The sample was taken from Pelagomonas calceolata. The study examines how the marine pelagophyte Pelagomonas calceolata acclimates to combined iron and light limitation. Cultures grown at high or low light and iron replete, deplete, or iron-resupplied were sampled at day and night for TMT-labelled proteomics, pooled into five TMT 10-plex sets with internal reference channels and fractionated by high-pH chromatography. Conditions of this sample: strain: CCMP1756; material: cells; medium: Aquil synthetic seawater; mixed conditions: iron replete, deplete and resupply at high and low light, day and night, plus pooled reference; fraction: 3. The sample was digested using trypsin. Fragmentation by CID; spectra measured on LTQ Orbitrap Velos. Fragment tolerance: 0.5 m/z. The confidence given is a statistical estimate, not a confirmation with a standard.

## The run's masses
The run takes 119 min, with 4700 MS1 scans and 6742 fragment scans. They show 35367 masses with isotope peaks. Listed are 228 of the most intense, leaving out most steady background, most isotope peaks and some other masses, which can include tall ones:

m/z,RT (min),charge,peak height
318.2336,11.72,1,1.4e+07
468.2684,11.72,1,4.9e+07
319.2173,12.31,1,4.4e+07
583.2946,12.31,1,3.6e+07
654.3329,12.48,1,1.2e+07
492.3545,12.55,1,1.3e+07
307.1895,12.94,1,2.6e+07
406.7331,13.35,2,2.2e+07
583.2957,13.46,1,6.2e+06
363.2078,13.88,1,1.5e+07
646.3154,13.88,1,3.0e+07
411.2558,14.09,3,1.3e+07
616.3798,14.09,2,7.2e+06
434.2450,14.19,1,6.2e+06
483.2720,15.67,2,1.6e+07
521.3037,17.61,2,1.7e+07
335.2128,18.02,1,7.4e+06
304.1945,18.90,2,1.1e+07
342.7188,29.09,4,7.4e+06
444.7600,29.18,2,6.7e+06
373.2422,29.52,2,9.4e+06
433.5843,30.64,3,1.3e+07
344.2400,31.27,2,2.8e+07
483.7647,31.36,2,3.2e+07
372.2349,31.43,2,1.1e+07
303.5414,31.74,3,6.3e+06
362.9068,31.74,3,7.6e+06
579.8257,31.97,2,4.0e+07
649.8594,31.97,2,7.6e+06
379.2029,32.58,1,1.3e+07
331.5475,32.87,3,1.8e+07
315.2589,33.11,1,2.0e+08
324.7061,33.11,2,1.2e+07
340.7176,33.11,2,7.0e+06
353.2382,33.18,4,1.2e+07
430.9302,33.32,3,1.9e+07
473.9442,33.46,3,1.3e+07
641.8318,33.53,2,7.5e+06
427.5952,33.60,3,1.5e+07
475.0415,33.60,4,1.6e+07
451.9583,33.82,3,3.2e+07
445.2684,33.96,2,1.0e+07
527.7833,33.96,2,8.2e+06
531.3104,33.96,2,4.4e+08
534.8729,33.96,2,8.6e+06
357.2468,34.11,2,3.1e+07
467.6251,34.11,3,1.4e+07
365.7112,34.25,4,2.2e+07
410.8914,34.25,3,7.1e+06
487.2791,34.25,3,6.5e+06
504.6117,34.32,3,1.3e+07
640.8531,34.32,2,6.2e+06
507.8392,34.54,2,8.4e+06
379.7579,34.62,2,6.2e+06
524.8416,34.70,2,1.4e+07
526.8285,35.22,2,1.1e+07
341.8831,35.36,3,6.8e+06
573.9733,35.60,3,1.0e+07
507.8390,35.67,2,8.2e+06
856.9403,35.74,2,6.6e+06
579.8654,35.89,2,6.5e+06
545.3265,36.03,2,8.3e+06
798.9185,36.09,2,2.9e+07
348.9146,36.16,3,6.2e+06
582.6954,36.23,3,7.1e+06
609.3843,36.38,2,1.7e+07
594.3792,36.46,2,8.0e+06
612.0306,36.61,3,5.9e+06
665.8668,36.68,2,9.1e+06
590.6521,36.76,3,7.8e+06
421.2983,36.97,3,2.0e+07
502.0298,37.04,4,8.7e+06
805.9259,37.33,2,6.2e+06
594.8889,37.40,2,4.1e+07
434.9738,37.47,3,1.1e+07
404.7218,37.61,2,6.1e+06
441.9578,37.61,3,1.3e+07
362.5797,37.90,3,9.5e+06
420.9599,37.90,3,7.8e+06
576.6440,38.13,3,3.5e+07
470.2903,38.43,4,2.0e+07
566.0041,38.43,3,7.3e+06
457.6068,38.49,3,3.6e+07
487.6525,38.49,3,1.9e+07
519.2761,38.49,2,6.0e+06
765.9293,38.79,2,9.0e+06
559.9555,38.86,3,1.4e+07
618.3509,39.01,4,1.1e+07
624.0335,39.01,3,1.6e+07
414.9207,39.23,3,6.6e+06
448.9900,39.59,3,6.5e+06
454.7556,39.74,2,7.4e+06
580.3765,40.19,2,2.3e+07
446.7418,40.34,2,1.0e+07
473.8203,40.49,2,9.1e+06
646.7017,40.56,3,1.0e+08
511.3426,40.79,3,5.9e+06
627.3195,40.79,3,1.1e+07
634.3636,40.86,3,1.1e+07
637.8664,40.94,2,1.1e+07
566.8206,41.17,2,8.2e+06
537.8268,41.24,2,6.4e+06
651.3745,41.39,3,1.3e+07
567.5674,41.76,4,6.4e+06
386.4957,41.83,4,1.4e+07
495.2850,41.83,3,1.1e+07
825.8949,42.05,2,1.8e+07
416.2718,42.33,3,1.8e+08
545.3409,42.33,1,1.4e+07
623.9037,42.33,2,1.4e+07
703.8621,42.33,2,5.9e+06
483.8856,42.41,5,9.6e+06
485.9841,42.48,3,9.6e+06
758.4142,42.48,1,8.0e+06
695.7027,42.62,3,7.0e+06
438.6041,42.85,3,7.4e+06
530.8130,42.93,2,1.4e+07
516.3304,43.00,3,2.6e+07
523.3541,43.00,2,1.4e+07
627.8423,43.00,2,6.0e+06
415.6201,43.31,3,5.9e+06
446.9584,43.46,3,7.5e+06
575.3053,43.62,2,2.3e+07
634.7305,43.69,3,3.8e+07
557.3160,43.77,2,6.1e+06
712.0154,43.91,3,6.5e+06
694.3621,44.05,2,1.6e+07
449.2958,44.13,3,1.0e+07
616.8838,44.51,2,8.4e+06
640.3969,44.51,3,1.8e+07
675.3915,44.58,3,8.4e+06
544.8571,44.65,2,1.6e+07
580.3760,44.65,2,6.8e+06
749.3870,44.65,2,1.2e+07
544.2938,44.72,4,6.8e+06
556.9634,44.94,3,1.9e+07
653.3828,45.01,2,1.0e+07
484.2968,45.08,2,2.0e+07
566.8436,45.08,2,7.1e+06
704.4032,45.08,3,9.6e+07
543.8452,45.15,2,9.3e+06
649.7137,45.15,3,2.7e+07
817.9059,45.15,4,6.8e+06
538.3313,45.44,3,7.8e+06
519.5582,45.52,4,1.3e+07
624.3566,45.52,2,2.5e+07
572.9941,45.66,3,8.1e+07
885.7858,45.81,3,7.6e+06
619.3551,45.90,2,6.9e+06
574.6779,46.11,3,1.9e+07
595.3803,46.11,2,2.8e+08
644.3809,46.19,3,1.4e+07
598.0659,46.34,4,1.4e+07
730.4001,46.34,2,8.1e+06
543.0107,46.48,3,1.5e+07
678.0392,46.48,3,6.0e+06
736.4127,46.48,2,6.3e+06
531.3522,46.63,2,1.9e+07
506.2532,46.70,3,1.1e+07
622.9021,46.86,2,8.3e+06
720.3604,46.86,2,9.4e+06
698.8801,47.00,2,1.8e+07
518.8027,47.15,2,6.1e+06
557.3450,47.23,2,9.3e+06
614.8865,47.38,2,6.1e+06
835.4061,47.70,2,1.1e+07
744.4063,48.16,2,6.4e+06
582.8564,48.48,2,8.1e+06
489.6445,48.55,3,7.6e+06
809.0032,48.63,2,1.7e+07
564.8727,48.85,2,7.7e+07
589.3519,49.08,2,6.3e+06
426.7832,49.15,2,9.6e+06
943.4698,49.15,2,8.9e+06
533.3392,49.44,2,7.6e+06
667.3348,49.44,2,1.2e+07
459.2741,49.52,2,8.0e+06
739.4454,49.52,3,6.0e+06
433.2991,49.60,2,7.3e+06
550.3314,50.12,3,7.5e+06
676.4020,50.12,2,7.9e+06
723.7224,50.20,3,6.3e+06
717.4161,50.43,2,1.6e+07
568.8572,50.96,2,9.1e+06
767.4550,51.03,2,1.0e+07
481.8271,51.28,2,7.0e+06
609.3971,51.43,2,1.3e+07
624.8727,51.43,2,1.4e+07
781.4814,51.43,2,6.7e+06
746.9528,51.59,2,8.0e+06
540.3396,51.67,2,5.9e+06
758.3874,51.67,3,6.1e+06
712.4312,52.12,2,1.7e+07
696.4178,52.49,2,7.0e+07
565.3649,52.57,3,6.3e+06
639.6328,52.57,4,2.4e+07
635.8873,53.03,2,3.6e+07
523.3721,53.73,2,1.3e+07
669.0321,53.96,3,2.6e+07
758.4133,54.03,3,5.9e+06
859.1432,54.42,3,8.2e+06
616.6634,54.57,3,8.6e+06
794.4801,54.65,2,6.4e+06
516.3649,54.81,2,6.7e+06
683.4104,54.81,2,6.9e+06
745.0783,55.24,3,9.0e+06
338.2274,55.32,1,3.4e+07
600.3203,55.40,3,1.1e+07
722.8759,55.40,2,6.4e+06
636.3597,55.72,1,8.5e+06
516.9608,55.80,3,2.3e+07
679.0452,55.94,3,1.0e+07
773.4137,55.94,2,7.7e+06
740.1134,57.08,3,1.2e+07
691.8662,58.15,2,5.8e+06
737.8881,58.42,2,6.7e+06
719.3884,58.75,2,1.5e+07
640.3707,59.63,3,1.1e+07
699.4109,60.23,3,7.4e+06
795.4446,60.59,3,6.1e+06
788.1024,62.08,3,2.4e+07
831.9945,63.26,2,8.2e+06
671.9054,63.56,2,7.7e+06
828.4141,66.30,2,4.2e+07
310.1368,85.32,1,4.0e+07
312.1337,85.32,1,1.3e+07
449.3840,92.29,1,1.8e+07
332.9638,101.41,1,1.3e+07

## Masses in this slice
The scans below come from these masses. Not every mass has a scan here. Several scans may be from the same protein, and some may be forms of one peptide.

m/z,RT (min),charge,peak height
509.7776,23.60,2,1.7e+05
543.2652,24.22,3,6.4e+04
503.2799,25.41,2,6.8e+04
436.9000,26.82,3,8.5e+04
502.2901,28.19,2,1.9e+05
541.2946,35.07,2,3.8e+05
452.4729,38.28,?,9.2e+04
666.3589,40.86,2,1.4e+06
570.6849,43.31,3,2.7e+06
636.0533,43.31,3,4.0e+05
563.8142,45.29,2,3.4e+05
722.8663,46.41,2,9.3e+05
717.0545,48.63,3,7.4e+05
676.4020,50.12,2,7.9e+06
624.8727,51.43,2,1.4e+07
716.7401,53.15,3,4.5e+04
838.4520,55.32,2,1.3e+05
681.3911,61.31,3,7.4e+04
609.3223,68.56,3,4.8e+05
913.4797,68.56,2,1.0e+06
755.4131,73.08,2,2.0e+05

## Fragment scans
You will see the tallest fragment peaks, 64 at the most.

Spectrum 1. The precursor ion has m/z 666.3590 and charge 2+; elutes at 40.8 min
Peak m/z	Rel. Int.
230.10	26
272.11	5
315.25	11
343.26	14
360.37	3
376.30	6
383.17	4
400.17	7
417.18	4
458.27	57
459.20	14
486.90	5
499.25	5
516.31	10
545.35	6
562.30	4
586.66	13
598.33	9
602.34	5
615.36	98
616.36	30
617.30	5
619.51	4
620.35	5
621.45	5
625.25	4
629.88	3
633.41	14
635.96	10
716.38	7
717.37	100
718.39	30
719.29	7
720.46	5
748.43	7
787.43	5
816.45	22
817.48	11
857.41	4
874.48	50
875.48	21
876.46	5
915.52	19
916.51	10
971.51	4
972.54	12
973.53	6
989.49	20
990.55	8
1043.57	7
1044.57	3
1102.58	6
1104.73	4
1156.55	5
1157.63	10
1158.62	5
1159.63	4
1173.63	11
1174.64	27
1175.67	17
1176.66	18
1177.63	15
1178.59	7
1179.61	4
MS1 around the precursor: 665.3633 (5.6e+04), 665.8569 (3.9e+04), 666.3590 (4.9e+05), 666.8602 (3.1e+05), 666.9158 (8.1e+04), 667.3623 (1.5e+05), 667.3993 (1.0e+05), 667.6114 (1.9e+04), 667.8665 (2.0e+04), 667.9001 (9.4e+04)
Call: [+229.1629]-IDSGDVVGANR
Confidence: 0.99
Other possibilities: nothing close
Fragment matches: [(272.11, "y2-NH3"), (315.25, "a1"), (343.26, "b1"), (400.17, "y4-NH3"), (417.18, "y4"), (458.27, "b2"), (459.20, "b2 M+1"), (499.25, "y5-NH3"), (516.31, "y5"), (545.35, "b3"), (598.33, "y6-NH3"), (602.34, "b4"), (615.36, "y6"), (616.36, "y6 M+1"), (717.37, "b5"), (718.39, "b5 M+1"), (787.43, "y8"), (816.45, "b6"), (817.48, "b6 M+1"), (857.41, "y9-NH3"), (874.48, "y9"), (875.48, "y9 M+1"), (915.52, "b7"), (916.51, "b7 M+1"), (971.51, "y10-H2O"), (972.54, "b8"), (973.53, "b8 M+1"), (989.49, "y10"), (990.55, "y10 M+1"), (1043.57, "b9"), (1044.57, "b9 M+1"), (1157.63, "b10"), (1158.62, "b10 M+1")]

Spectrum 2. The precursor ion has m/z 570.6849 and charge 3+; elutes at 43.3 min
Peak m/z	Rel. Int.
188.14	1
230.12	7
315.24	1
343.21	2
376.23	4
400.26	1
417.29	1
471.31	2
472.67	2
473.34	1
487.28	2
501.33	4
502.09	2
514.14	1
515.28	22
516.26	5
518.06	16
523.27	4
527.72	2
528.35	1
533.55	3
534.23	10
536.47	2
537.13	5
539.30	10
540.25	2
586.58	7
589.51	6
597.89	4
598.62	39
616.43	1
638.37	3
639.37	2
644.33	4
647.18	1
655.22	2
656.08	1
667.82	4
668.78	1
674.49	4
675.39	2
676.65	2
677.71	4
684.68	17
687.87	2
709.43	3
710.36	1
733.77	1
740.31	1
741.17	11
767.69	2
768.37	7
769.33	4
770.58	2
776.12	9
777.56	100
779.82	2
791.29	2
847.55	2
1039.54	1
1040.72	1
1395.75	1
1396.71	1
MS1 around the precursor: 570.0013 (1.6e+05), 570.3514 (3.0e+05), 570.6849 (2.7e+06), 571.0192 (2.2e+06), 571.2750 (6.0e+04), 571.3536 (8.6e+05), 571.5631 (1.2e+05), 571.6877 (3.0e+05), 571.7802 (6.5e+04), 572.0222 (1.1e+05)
Call: [+229.1629]-LGDEK[+229.1629]AVYK[+229.1629]
Confidence: 0.99
Other possibilities: nothing close
Fragment matches: [(343.21, "b1"), (376.23, "y1"), (400.26, "b2"), (501.33, "b5++"), (515.28, "b3"), (516.26, "b3 M+1"), (534.23, "y5++"), (539.30, "y2"), (540.25, "y2 M+1"), (586.58, "b7++"), (589.51, "y6-H2O++"), (598.62, "y6++"), (638.37, "y3"), (644.33, "b4"), (667.82, "b8++"), (684.68, "y8++"), (709.43, "y4"), (710.36, "y4 M+1")]

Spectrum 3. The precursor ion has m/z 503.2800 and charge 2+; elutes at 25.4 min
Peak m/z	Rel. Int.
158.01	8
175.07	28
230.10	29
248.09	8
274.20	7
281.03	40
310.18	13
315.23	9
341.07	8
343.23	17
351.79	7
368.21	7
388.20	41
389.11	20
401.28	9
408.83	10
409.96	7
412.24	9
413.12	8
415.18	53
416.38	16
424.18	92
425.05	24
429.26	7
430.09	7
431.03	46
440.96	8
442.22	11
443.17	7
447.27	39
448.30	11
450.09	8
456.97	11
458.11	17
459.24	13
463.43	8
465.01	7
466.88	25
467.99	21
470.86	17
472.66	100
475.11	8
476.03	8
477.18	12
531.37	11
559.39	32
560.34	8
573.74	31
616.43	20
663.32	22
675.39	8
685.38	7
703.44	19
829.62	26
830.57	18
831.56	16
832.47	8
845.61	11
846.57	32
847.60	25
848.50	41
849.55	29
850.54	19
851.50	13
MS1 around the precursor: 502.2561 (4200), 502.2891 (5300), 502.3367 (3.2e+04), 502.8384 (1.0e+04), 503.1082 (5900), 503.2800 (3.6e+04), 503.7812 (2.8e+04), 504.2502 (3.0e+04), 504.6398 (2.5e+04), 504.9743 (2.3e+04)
Call: [+229.1629]-LSEGSQR
Confidence: 0.80
Other possibilities: nothing close
Fragment matches: [(175.07, "y1"), (315.23, "a1"), (343.23, "b1"), (412.24, "b2-H2O"), (429.26, "y4-H2O"), (447.27, "y4"), (448.30, "y4 M+1"), (531.37, "a3"), (559.39, "b3"), (560.34, "b3 M+1"), (616.43, "b4"), (663.32, "y6"), (675.39, "a5"), (685.38, "b5-H2O"), (703.44, "b5")]

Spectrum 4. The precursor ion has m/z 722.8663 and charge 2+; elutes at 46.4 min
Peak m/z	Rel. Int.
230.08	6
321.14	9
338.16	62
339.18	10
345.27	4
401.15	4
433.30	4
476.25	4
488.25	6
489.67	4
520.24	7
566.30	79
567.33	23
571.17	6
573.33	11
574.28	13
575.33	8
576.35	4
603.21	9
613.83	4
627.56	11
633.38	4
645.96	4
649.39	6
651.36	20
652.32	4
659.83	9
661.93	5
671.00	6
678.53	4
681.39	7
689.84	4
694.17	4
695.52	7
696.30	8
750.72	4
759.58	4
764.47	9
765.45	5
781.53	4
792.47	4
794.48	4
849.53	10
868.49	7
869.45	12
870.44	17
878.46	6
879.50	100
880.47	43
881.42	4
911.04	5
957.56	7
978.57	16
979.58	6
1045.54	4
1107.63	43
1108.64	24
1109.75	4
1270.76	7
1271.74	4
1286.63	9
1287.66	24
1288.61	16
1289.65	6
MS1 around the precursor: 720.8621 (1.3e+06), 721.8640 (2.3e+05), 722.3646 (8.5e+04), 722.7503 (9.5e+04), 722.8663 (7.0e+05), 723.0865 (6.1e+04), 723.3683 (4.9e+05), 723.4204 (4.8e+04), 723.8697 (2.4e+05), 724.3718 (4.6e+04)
Call: [+229.1629]-GNSYIDVEYR
Confidence: 0.99
Other possibilities: nothing close
Fragment matches: [(321.14, "y2-NH3"), (338.16, "y2"), (401.15, "b2"), (488.25, "b3"), (566.30, "y4"), (567.33, "y4 M+1"), (633.38, "b4-H2O"), (651.36, "b4"), (652.32, "b4 M+1"), (681.39, "y5"), (764.47, "b5"), (765.45, "b5 M+1"), (794.48, "y6"), (879.50, "b6"), (880.47, "b6 M+1"), (957.56, "y7"), (978.57, "b7"), (979.58, "b7 M+1"), (1107.63, "b8"), (1108.64, "b8 M+1"), (1270.76, "b9"), (1271.74, "b9 M+1")]

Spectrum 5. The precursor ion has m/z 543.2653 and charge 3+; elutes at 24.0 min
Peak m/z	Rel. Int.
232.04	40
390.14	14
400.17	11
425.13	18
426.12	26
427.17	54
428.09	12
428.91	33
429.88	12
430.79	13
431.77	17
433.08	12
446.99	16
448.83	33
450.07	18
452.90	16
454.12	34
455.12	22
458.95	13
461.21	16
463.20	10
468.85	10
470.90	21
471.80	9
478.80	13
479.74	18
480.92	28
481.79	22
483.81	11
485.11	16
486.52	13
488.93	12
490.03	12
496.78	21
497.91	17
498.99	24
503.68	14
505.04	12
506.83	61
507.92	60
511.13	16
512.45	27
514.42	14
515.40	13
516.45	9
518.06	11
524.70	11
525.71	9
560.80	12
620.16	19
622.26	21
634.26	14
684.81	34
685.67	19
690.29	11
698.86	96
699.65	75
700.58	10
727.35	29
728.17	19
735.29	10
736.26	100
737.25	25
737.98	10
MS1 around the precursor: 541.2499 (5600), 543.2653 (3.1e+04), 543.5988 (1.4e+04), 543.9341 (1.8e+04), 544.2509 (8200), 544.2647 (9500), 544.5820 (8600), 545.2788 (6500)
Call: [+229.1629]-C[+57.0215]ASTSNRNFEGR
Confidence: 0.99
Other possibilities: nothing close
Fragment matches: [(232.04, "y2"), (461.21, "b2"), (503.68, "b7++"), (560.80, "b8++"), (622.26, "y5"), (634.26, "b9++"), (698.86, "b10++"), (727.35, "b11++"), (736.26, "b5"), (737.25, "b5 M+1")]

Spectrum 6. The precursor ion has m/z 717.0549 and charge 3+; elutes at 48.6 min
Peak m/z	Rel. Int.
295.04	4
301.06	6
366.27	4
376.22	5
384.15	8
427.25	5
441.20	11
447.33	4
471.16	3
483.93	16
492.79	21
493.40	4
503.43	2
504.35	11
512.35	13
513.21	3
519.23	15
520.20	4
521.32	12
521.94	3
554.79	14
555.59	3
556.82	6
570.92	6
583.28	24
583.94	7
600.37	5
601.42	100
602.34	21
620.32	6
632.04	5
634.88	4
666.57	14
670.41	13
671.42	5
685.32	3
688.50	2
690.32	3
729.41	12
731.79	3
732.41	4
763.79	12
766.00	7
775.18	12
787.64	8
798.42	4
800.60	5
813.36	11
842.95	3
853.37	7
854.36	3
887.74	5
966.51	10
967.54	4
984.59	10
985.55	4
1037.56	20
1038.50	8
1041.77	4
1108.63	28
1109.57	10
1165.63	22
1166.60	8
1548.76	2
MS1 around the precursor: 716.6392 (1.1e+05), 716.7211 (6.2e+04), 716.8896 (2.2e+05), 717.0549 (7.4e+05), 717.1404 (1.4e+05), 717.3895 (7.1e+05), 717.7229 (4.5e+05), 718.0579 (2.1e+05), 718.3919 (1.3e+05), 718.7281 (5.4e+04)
Call: [+229.1629]-NTMNYLAAGPSAQPGAK[+229.1629]
Confidence: 0.99
Other possibilities: nothing close
Fragment matches: [(376.22, "y1"), (447.33, "y2"), (483.93, "y8-H2O++ or b6++"), (492.79, "y8++"), (504.35, "y3"), (512.35, "y9-H2O++"), (521.32, "y9++"), (554.79, "b8++"), (556.82, "y10++"), (601.42, "y4"), (602.34, "y4 M+1"), (632.04, "b10++"), (666.57, "b11-H2O++"), (690.32, "b4"), (729.41, "y5"), (766.00, "b13-H2O++"), (775.18, "b13++"), (787.64, "y14++"), (800.60, "y6"), (842.95, "b15-H2O++"), (853.37, "b5"), (854.36, "b5 M+1"), (966.51, "b6"), (984.59, "y8"), (985.55, "y8 M+1"), (1037.56, "b7"), (1038.50, "b7 M+1"), (1108.63, "b8"), (1109.57, "b8 M+1"), (1165.63, "b9"), (1166.60, "b9 M+1"), (1548.76, "b13")]

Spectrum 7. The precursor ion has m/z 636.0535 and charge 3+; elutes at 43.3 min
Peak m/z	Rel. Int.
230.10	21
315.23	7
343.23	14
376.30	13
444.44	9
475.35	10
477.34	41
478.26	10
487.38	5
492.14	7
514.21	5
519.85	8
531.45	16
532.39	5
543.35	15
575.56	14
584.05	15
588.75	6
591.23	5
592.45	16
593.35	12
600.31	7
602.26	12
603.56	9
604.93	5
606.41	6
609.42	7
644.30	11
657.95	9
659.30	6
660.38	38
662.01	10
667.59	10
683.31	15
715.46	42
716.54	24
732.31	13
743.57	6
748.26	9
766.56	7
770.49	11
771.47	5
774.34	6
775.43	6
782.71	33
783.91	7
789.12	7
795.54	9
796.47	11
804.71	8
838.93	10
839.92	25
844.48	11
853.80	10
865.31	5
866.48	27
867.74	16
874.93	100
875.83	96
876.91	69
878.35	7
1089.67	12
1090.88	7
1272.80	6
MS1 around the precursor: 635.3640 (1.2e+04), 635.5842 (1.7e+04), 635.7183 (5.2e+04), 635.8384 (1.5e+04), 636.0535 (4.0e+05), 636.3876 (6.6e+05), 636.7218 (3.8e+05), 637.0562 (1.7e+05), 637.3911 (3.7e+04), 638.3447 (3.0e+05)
Call: [+229.1629]-LTSEPSIK[+229.1629]DTK[+229.1629]
Confidence: 0.99
Other possibilities: nothing close
Fragment matches: [(315.23, "a1"), (343.23, "b1"), (376.30, "y1"), (444.44, "b2"), (475.35, "y4++"), (477.34, "y2"), (478.26, "y2 M+1"), (531.45, "b3"), (532.39, "b3 M+1"), (575.56, "y6++"), (592.45, "y3"), (657.95, "b8++"), (660.38, "b4"), (715.46, "b9++"), (732.31, "y9++"), (782.71, "y10++"), (844.48, "b6")]

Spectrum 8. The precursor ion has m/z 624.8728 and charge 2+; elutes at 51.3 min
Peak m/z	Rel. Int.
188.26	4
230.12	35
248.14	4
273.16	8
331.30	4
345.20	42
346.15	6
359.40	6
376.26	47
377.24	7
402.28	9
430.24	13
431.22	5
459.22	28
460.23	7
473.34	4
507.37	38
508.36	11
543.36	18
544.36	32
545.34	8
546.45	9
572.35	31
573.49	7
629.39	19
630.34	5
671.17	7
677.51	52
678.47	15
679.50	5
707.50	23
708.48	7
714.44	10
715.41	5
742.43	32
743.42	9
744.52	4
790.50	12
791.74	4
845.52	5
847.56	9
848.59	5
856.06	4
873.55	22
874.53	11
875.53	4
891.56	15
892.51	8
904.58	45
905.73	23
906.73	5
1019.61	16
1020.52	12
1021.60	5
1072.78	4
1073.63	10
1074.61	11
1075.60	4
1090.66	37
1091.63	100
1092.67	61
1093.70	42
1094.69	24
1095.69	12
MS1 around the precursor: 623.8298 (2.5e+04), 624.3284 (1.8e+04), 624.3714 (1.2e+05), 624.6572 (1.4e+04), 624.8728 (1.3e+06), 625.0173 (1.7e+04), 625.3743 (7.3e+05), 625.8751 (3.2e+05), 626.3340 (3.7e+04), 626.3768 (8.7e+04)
Call: [+229.1629]-DGGLGLMK[+229.1629]
Confidence: 0.99
Other possibilities: nothing close
Fragment matches: [(345.20, "b1"), (359.40, "y1-NH3"), (376.26, "y1"), (377.24, "y1 M+1"), (402.28, "b2"), (459.22, "b3"), (460.23, "b3 M+1"), (507.37, "y2"), (508.36, "y2 M+1"), (572.35, "b4"), (573.49, "b4 M+1"), (629.39, "b5"), (630.34, "b5 M+1"), (677.51, "y4"), (678.47, "y4 M+1"), (714.44, "a6"), (742.43, "b6"), (743.42, "b6 M+1"), (790.50, "y5"), (845.52, "a7"), (847.56, "y6"), (848.59, "y6 M+1"), (873.55, "b7"), (874.53, "b7 M+1"), (904.58, "y7"), (905.73, "y7 M+1")]

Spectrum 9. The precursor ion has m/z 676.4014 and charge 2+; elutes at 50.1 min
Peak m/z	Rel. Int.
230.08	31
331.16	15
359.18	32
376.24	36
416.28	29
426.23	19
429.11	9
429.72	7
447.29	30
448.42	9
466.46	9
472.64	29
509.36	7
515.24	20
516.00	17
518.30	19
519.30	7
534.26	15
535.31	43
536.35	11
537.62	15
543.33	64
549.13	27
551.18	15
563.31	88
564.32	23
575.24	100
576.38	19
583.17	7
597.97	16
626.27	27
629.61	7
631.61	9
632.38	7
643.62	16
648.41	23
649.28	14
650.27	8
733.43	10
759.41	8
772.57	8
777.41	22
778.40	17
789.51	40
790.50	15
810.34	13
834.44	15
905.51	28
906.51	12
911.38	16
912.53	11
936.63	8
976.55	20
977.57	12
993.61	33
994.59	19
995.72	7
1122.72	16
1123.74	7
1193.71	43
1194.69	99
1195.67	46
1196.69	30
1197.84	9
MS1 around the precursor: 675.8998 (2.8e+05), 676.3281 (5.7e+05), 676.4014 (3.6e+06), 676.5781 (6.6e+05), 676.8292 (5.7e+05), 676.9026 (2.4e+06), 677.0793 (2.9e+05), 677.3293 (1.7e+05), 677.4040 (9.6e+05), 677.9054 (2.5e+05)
Call: [+229.1629]-EGFLTGAAK[+229.1629]
Confidence: 0.99
Other possibilities: nothing close
Fragment matches: [(331.16, "a1"), (359.18, "b1"), (376.24, "y1"), (416.28, "b2"), (447.29, "y2"), (448.42, "y2 M+1"), (518.30, "y3"), (519.30, "y3 M+1"), (535.31, "a3"), (563.31, "b3"), (564.32, "b3 M+1"), (575.24, "y4"), (576.38, "y4 M+1"), (648.41, "a4"), (759.41, "b5-H2O"), (777.41, "b5"), (789.51, "y6"), (790.50, "y6 M+1"), (834.44, "b6"), (905.51, "b7"), (906.51, "b7 M+1"), (936.63, "y7"), (976.55, "b8"), (977.57, "b8 M+1"), (993.61, "y8"), (994.59, "y8 M+1")]

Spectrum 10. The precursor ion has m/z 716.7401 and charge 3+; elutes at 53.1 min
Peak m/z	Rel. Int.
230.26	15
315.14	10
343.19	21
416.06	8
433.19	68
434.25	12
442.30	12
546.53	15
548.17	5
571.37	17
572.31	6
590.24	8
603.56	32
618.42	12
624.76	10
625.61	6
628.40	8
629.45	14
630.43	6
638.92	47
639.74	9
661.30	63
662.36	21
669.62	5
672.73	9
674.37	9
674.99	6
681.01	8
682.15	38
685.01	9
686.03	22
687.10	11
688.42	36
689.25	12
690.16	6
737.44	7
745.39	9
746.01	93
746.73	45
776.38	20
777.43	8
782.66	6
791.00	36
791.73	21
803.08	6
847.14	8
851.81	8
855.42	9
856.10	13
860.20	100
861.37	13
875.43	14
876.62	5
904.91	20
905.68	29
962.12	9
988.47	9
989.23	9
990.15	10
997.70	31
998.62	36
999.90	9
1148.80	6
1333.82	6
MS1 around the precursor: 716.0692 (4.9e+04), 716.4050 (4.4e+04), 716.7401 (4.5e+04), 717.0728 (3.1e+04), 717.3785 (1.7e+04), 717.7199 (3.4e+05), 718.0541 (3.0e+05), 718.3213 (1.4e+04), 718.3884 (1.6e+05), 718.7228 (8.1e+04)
Call: not identified

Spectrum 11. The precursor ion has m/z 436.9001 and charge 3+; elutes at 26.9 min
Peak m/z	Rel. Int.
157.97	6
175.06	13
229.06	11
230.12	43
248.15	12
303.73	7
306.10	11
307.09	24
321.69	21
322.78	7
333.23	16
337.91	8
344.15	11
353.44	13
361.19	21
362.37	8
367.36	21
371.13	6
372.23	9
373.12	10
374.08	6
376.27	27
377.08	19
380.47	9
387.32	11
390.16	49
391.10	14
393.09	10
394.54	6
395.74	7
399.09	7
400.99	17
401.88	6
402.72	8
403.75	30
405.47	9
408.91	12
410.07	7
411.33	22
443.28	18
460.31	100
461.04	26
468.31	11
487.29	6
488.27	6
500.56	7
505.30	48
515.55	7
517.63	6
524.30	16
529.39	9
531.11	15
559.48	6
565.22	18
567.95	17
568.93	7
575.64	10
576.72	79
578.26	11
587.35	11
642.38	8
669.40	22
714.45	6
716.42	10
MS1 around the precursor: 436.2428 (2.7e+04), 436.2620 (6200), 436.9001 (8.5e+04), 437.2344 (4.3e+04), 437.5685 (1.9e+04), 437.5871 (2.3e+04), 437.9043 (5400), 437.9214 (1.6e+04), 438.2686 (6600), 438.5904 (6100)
Call: [+229.1629]-ARFEADQSR
Confidence: 0.99
Other possibilities: nothing close
Fragment matches: [(175.06, "y1"), (353.44, "y6++"), (367.36, "b4++"), (372.23, "y3-H2O"), (390.16, "y3"), (391.10, "y3 M+1"), (402.72, "b5++"), (460.31, "b6++"), (505.30, "y4"), (524.30, "b7++"), (567.95, "b8++"), (587.35, "b3-NH3")]

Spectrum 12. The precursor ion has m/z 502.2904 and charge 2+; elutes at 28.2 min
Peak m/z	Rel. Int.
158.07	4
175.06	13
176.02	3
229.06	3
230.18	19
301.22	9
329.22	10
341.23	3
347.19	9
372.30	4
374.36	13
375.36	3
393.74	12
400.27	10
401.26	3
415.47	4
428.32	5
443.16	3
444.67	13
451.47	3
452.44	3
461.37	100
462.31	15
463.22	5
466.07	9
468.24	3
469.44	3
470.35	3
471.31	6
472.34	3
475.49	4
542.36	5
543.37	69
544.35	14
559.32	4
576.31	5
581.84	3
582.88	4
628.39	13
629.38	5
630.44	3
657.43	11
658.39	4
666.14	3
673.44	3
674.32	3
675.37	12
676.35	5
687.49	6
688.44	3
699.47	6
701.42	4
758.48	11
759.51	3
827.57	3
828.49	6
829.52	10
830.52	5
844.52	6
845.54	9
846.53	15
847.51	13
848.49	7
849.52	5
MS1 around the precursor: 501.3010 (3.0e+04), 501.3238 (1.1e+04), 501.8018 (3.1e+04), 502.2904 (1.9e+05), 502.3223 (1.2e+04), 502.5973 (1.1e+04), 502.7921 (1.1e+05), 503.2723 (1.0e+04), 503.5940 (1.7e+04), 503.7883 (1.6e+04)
Call: [+229.1629]-VVDSGAAR
Confidence: 0.98
Other possibilities: nothing close
Fragment matches: [(175.06, "y1"), (301.22, "a1"), (329.22, "b1"), (374.36, "y4"), (375.36, "y4 M+1"), (400.27, "a2"), (428.32, "b2"), (461.37, "y5"), (462.31, "y5 M+1"), (543.37, "b3"), (544.35, "b3 M+1"), (559.32, "y6-NH3"), (576.31, "y6"), (630.44, "b4"), (657.43, "y7-H2O"), (675.37, "y7"), (676.35, "y7 M+1"), (687.49, "b5"), (688.44, "b5 M+1"), (758.48, "b6"), (759.51, "b6 M+1"), (829.52, "b7"), (830.52, "b7 M+1")]

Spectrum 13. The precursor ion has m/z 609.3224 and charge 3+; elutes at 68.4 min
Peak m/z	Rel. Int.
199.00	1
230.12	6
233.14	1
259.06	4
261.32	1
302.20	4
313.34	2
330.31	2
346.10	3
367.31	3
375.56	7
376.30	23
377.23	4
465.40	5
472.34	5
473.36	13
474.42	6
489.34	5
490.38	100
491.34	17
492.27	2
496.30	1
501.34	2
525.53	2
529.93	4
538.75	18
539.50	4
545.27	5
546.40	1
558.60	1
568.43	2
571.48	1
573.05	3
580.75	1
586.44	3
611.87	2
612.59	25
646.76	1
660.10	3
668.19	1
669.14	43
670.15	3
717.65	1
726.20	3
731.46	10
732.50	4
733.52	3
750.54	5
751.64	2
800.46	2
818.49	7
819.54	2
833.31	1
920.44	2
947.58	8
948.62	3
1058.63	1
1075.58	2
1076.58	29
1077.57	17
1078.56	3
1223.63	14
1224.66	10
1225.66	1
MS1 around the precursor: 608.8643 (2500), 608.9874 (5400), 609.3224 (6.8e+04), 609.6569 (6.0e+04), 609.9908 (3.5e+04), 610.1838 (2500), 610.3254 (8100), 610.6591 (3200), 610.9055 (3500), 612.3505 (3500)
Call: [+229.1629]-WEWSEEFLNK[+229.1629]
Confidence: 0.99
Other possibilities: nothing close
Fragment matches: [(302.20, "y3++"), (376.30, "y1"), (377.23, "y1 M+1"), (465.40, "b5-H2O++"), (472.34, "y2-H2O"), (473.36, "y2-NH3"), (490.38, "y2"), (491.34, "y2 M+1"), (529.93, "b6-H2O++"), (538.75, "b6++"), (545.27, "b2"), (546.40, "b2 M+1"), (586.44, "y3-NH3"), (612.59, "b7++"), (669.14, "b8++"), (731.46, "b3"), (750.54, "y4"), (751.64, "y4 M+1"), (800.46, "b4-H2O"), (818.49, "b4"), (819.54, "b4 M+1"), (947.58, "b5"), (948.62, "b5 M+1"), (1076.58, "b6"), (1077.57, "b6 M+1"), (1223.63, "b7"), (1224.66, "b7 M+1")]

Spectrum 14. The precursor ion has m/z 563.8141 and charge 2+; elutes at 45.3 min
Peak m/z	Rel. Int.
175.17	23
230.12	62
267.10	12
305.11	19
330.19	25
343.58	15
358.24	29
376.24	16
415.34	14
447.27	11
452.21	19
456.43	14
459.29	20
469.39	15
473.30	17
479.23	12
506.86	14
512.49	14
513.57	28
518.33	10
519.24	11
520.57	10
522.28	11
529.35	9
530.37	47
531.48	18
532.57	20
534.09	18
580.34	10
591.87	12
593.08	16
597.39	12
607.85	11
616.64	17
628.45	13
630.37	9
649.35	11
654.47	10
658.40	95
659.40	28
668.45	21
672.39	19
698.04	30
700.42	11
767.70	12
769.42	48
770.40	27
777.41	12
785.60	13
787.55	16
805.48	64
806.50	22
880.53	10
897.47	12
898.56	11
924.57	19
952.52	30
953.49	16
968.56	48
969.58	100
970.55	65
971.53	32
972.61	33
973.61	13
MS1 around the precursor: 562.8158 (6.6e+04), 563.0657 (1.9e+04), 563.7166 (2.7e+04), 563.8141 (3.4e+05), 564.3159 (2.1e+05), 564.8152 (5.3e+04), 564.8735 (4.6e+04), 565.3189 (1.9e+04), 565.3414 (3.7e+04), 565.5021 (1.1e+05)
Call: [+229.1629]-QTAQFFR
Confidence: 0.99
Other possibilities: nothing close
Fragment matches: [(175.17, "y1"), (330.19, "a1"), (358.24, "b1"), (459.29, "b2"), (469.39, "y3"), (530.37, "b3"), (531.48, "b3 M+1"), (580.34, "y4-NH3"), (597.39, "y4"), (658.40, "b4"), (659.40, "b4 M+1"), (668.45, "y5"), (769.42, "y6"), (770.40, "y6 M+1"), (787.55, "b5-H2O"), (805.48, "b5"), (806.50, "b5 M+1"), (952.52, "b6"), (953.49, "b6 M+1")]

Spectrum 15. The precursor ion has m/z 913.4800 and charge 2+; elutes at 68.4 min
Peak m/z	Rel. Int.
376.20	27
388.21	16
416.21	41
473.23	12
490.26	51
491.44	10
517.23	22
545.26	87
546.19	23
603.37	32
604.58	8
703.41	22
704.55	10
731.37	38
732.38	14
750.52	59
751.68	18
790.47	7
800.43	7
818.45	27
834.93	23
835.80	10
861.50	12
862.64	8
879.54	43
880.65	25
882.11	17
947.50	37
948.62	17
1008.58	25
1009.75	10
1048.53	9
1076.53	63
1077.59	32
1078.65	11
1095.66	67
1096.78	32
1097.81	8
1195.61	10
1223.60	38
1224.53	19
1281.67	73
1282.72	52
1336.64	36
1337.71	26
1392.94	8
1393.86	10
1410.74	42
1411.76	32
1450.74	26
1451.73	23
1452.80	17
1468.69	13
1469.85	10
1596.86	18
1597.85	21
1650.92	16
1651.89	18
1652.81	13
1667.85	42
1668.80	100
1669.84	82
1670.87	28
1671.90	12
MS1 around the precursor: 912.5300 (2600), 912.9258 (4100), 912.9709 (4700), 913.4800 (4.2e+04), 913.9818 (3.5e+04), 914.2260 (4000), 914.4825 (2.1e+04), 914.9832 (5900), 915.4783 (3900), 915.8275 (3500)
The same neutral mass as scan 13, in a different charge state and at about the same time. Shared peaks include scan 13's b3, b4, b5, b6, b7, y1, y2 and y4.
Call: [+229.1629]-WEWSEEFLNK[+229.1629]
Confidence: 0.99
Other possibilities: nothing close
Fragment matches: [(376.20, "y1"), (388.21, "a1"), (416.21, "b1"), (473.23, "y2-NH3"), (490.26, "y2"), (491.44, "y2 M+1"), (517.23, "a2"), (545.26, "b2"), (546.19, "b2 M+1"), (603.37, "y3"), (703.41, "a3"), (731.37, "b3"), (732.38, "b3 M+1"), (750.52, "y4"), (751.68, "y4 M+1"), (790.47, "a4"), (800.43, "b4-H2O"), (818.45, "b4"), (861.50, "y5-H2O"), (862.64, "y5-H2O M+1"), (879.54, "y5"), (880.65, "y5 M+1"), (947.50, "b5"), (948.62, "b5 M+1"), (1008.58, "y6"), (1009.75, "y6 M+1"), (1048.53, "a6"), (1076.53, "b6"), (1077.59, "b6 M+1"), (1095.66, "y7"), (1096.78, "y7 M+1"), (1195.61, "a7"), (1223.60, "b7"), (1224.53, "b7 M+1"), (1281.67, "y8"), (1282.72, "y8 M+1"), (1336.64, "b8"), (1337.71, "b8 M+1"), (1410.74, "y9"), (1411.76, "y9 M+1"), (1450.74, "b9"), (1451.73, "b9 M+1")]

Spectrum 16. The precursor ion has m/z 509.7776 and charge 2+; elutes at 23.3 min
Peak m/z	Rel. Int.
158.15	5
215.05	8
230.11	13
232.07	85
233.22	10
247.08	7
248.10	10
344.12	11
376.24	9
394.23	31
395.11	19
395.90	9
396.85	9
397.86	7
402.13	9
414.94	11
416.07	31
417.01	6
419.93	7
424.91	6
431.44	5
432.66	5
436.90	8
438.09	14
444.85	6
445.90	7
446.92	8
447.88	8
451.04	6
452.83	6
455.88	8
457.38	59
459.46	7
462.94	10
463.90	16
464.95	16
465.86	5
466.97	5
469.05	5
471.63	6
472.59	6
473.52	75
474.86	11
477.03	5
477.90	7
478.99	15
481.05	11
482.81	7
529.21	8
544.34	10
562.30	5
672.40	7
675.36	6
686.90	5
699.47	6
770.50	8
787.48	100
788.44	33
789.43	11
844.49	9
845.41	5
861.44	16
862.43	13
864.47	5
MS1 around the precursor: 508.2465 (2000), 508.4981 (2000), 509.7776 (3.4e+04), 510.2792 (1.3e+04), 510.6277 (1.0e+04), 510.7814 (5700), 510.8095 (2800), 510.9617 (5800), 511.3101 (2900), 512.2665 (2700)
Call: [+229.1629]-NLSQDGR
Confidence: 0.99
Other possibilities: nothing close
Fragment matches: [(158.15, "y1-NH3"), (215.05, "y2-NH3"), (232.07, "y2"), (344.12, "b1"), (457.38, "b2"), (544.34, "b3"), (562.30, "y5"), (672.40, "b4"), (675.36, "y6"), (770.50, "b5-NH3"), (787.48, "b5"), (788.44, "b5 M+1"), (844.49, "b6"), (845.41, "b6 M+1")]

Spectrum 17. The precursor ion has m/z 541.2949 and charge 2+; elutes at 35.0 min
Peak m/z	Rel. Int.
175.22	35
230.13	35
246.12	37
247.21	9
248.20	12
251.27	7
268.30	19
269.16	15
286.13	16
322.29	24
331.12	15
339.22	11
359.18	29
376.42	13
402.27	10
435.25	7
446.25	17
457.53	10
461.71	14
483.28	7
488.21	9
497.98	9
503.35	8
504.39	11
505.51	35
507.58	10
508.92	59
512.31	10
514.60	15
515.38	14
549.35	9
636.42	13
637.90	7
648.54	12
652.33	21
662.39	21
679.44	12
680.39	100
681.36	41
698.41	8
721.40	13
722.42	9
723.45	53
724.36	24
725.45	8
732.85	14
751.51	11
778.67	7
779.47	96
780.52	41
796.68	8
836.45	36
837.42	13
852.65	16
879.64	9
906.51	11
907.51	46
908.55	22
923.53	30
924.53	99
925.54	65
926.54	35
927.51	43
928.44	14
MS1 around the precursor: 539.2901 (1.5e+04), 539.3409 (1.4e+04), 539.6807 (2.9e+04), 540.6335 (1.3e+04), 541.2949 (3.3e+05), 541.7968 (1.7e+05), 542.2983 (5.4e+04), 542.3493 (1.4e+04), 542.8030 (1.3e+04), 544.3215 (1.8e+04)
Call: [+229.1629]-ESSFVQR
Confidence: 0.90
Other possibilities: nothing close
Fragment matches: [(175.22, "y1"), (359.18, "b1"), (402.27, "y3"), (446.25, "b2"), (549.35, "y4"), (636.42, "y5"), (662.39, "b4-H2O"), (680.39, "b4"), (681.36, "b4 M+1"), (723.45, "y6"), (724.36, "y6 M+1"), (779.47, "b5"), (780.52, "b5 M+1"), (907.51, "b6"), (908.55, "b6 M+1")]

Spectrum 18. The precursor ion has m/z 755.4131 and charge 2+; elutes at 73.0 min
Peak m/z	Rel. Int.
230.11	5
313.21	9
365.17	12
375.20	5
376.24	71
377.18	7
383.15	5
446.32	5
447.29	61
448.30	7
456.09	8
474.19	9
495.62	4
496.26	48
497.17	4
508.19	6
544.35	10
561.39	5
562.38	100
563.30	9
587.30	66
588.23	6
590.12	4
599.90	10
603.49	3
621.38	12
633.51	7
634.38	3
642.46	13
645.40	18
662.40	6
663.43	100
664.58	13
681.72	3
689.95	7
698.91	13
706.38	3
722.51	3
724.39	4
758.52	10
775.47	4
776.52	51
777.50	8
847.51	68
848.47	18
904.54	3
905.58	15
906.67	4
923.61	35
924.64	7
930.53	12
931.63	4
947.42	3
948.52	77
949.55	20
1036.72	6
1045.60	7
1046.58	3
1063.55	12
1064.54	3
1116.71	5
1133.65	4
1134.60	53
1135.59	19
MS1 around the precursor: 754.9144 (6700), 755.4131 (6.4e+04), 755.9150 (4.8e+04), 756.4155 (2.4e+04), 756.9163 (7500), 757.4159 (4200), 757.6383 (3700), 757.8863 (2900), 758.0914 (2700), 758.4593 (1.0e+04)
Call: [+42.0106]-AISC[+57.0215]LFLTDAK[+229.1629]
Confidence: 0.99
Other possibilities: nothing close
Fragment matches: [(376.24, "y1"), (377.18, "y1 M+1"), (446.32, "a4"), (447.29, "y2"), (448.30, "y2 M+1"), (474.19, "b4"), (544.35, "y3-H2O"), (562.38, "y3"), (563.30, "y3 M+1"), (587.30, "b5"), (588.23, "b5 M+1"), (642.46, "y9++"), (645.40, "y4-H2O"), (663.43, "y4"), (664.58, "y4 M+1"), (698.91, "y10++"), (706.38, "a6"), (758.52, "y5-H2O"), (776.52, "y5"), (777.50, "y5 M+1"), (847.51, "b7"), (848.47, "b7 M+1"), (905.58, "y6-H2O"), (906.67, "y6-H2O M+1"), (923.61, "y6"), (924.64, "y6 M+1"), (930.53, "b8-H2O"), (931.63, "b8-H2O M+1"), (948.52, "b8"), (949.55, "b8 M+1"), (1036.72, "y7"), (1045.60, "b9-H2O"), (1046.58, "b9-H2O M+1"), (1063.55, "b9"), (1064.54, "b9 M+1"), (1116.71, "b10-H2O"), (1134.60, "b10"), (1135.59, "b10 M+1")]

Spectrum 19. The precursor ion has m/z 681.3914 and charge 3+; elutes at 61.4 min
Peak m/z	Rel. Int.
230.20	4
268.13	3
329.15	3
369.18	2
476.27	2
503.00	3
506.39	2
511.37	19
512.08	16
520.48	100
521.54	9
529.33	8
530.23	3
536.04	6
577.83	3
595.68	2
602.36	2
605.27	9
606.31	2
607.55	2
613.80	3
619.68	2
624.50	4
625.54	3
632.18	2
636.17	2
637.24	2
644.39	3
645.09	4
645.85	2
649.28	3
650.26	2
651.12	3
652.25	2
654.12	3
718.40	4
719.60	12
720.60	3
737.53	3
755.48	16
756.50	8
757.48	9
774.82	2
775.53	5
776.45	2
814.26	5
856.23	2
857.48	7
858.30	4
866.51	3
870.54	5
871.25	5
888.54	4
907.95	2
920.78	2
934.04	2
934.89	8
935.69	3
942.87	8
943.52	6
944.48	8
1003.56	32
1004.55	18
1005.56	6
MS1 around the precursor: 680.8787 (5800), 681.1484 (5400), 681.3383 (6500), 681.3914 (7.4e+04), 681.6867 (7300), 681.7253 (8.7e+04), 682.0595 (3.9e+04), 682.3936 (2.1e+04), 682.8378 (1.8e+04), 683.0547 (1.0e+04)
Call: [+229.1629]-VFELGLDQRPELLQR
Confidence: 0.99
Other possibilities: nothing close
Fragment matches: [(329.15, "b1"), (476.27, "b2"), (511.37, "y4-H2O or y8-H2O++"), (520.48, "y8++"), (529.33, "y4"), (530.23, "y4 M+1"), (577.83, "y9++"), (605.27, "b3"), (606.31, "b3 M+1"), (644.39, "b9++"), (718.40, "b4"), (719.60, "y12++"), (755.48, "y6"), (756.50, "y6 M+1"), (757.48, "b11++ or b5-H2O"), (775.53, "b5"), (776.45, "b5 M+1"), (857.48, "y14++"), (888.54, "b6"), (1003.56, "b7"), (1004.55, "b7 M+1")]

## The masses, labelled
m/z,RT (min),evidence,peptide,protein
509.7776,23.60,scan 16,[+229.1629]-NLSQDGR,HTH La-type RNA-binding domain-containing protein (A0A8J2SJN5)
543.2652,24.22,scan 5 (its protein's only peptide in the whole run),[+229.1629]-C[+57.0215]ASTSNRNFEGR,3-isopropylmalate dehydratase (A0A7S4E7L2) (rests on one peptide)
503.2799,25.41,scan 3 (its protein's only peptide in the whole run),[+229.1629]-LSEGSQR (uncertain),"Uncharacterized protein (A0A8J2X1A6), if the peptide is right (rests on one peptide)"
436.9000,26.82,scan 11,[+229.1629]-ARFEADQSR,RRM domain-containing protein (A0A7S4E404)
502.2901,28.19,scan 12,[+229.1629]-VVDSGAAR,RRM domain-containing protein (A0A7S4E404)
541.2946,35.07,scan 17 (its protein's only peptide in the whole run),[+229.1629]-ESSFVQR,Uncharacterized protein (A0A8J2SCH4) (rests on one peptide)
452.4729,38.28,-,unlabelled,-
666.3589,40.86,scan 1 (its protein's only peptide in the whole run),[+229.1629]-IDSGDVVGANR,Phosphate transporter (A0A8J2SE71) (rests on one peptide)
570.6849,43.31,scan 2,[+229.1629]-LGDEK[+229.1629]AVYK[+229.1629],Uncharacterized protein (A0A7S3ZIZ9)
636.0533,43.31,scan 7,[+229.1629]-LTSEPSIK[+229.1629]DTK[+229.1629],HTH La-type RNA-binding domain-containing protein (A0A8J2SJN5)
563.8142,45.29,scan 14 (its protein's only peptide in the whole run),[+229.1629]-QTAQFFR,Transmembrane protein 17 (A0A8J2SKP3) (rests on one peptide)
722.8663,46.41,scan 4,[+229.1629]-GNSYIDVEYR,Uncharacterized protein (A0A8J2S7S2)
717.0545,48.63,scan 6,[+229.1629]-NTMNYLAAGPSAQPGAK[+229.1629],Uncharacterized protein (A0A7S3ZIZ9)
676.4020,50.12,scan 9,[+229.1629]-EGFLTGAAK[+229.1629],Uncharacterized protein (A0A8J2S7S2)
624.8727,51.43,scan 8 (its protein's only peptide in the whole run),[+229.1629]-DGGLGLMK[+229.1629],Thioredoxin domain-containing protein (A0A8J2SHJ8) (rests on one peptide)
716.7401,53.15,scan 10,unlabelled,-
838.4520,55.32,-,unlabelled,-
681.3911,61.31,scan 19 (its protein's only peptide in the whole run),[+229.1629]-VFELGLDQRPELLQR,Suppressor of forked domain-containing protein (A0A7S3ZY33) (rests on one peptide)
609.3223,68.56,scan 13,[+229.1629]-WEWSEEFLNK[+229.1629],Uncharacterized protein (A0A8J2S7S2)
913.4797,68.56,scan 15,[+229.1629]-WEWSEEFLNK[+229.1629],Uncharacterized protein (A0A8J2S7S2)
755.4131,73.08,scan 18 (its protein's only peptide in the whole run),[+42.0106]-AISC[+57.0215]LFLTDAK[+229.1629],MHD domain-containing protein (A0A7S4A236) (rests on one peptide)

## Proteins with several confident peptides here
- Scans 2 and 6: 2 peptides of Uncharacterized protein (PCAL00307_LOCUS65, A0A7S3ZIZ9). These scans cover residues 111-119 and 168-184 of its 227 residues.
- Scans 4, 9, 13 and 15: 3 peptides of Uncharacterized protein (PECAL_1P12210, A0A8J2S7S2). These scans cover residues 108-117, 151-159 and 188-197 of its 197 residues.
- Scans 7 and 16: 2 peptides of HTH La-type RNA-binding domain-containing protein (PECAL_3P20410, A0A8J2SJN5). These scans cover residues 140-146 and 273-283 of its 327 residues.
- Scans 11 and 12: 2 peptides of RRM domain-containing protein (PCAL00307_LOCUS4060, A0A7S4E404). These scans cover residues 280-287 and 308-316 of its 362 residues.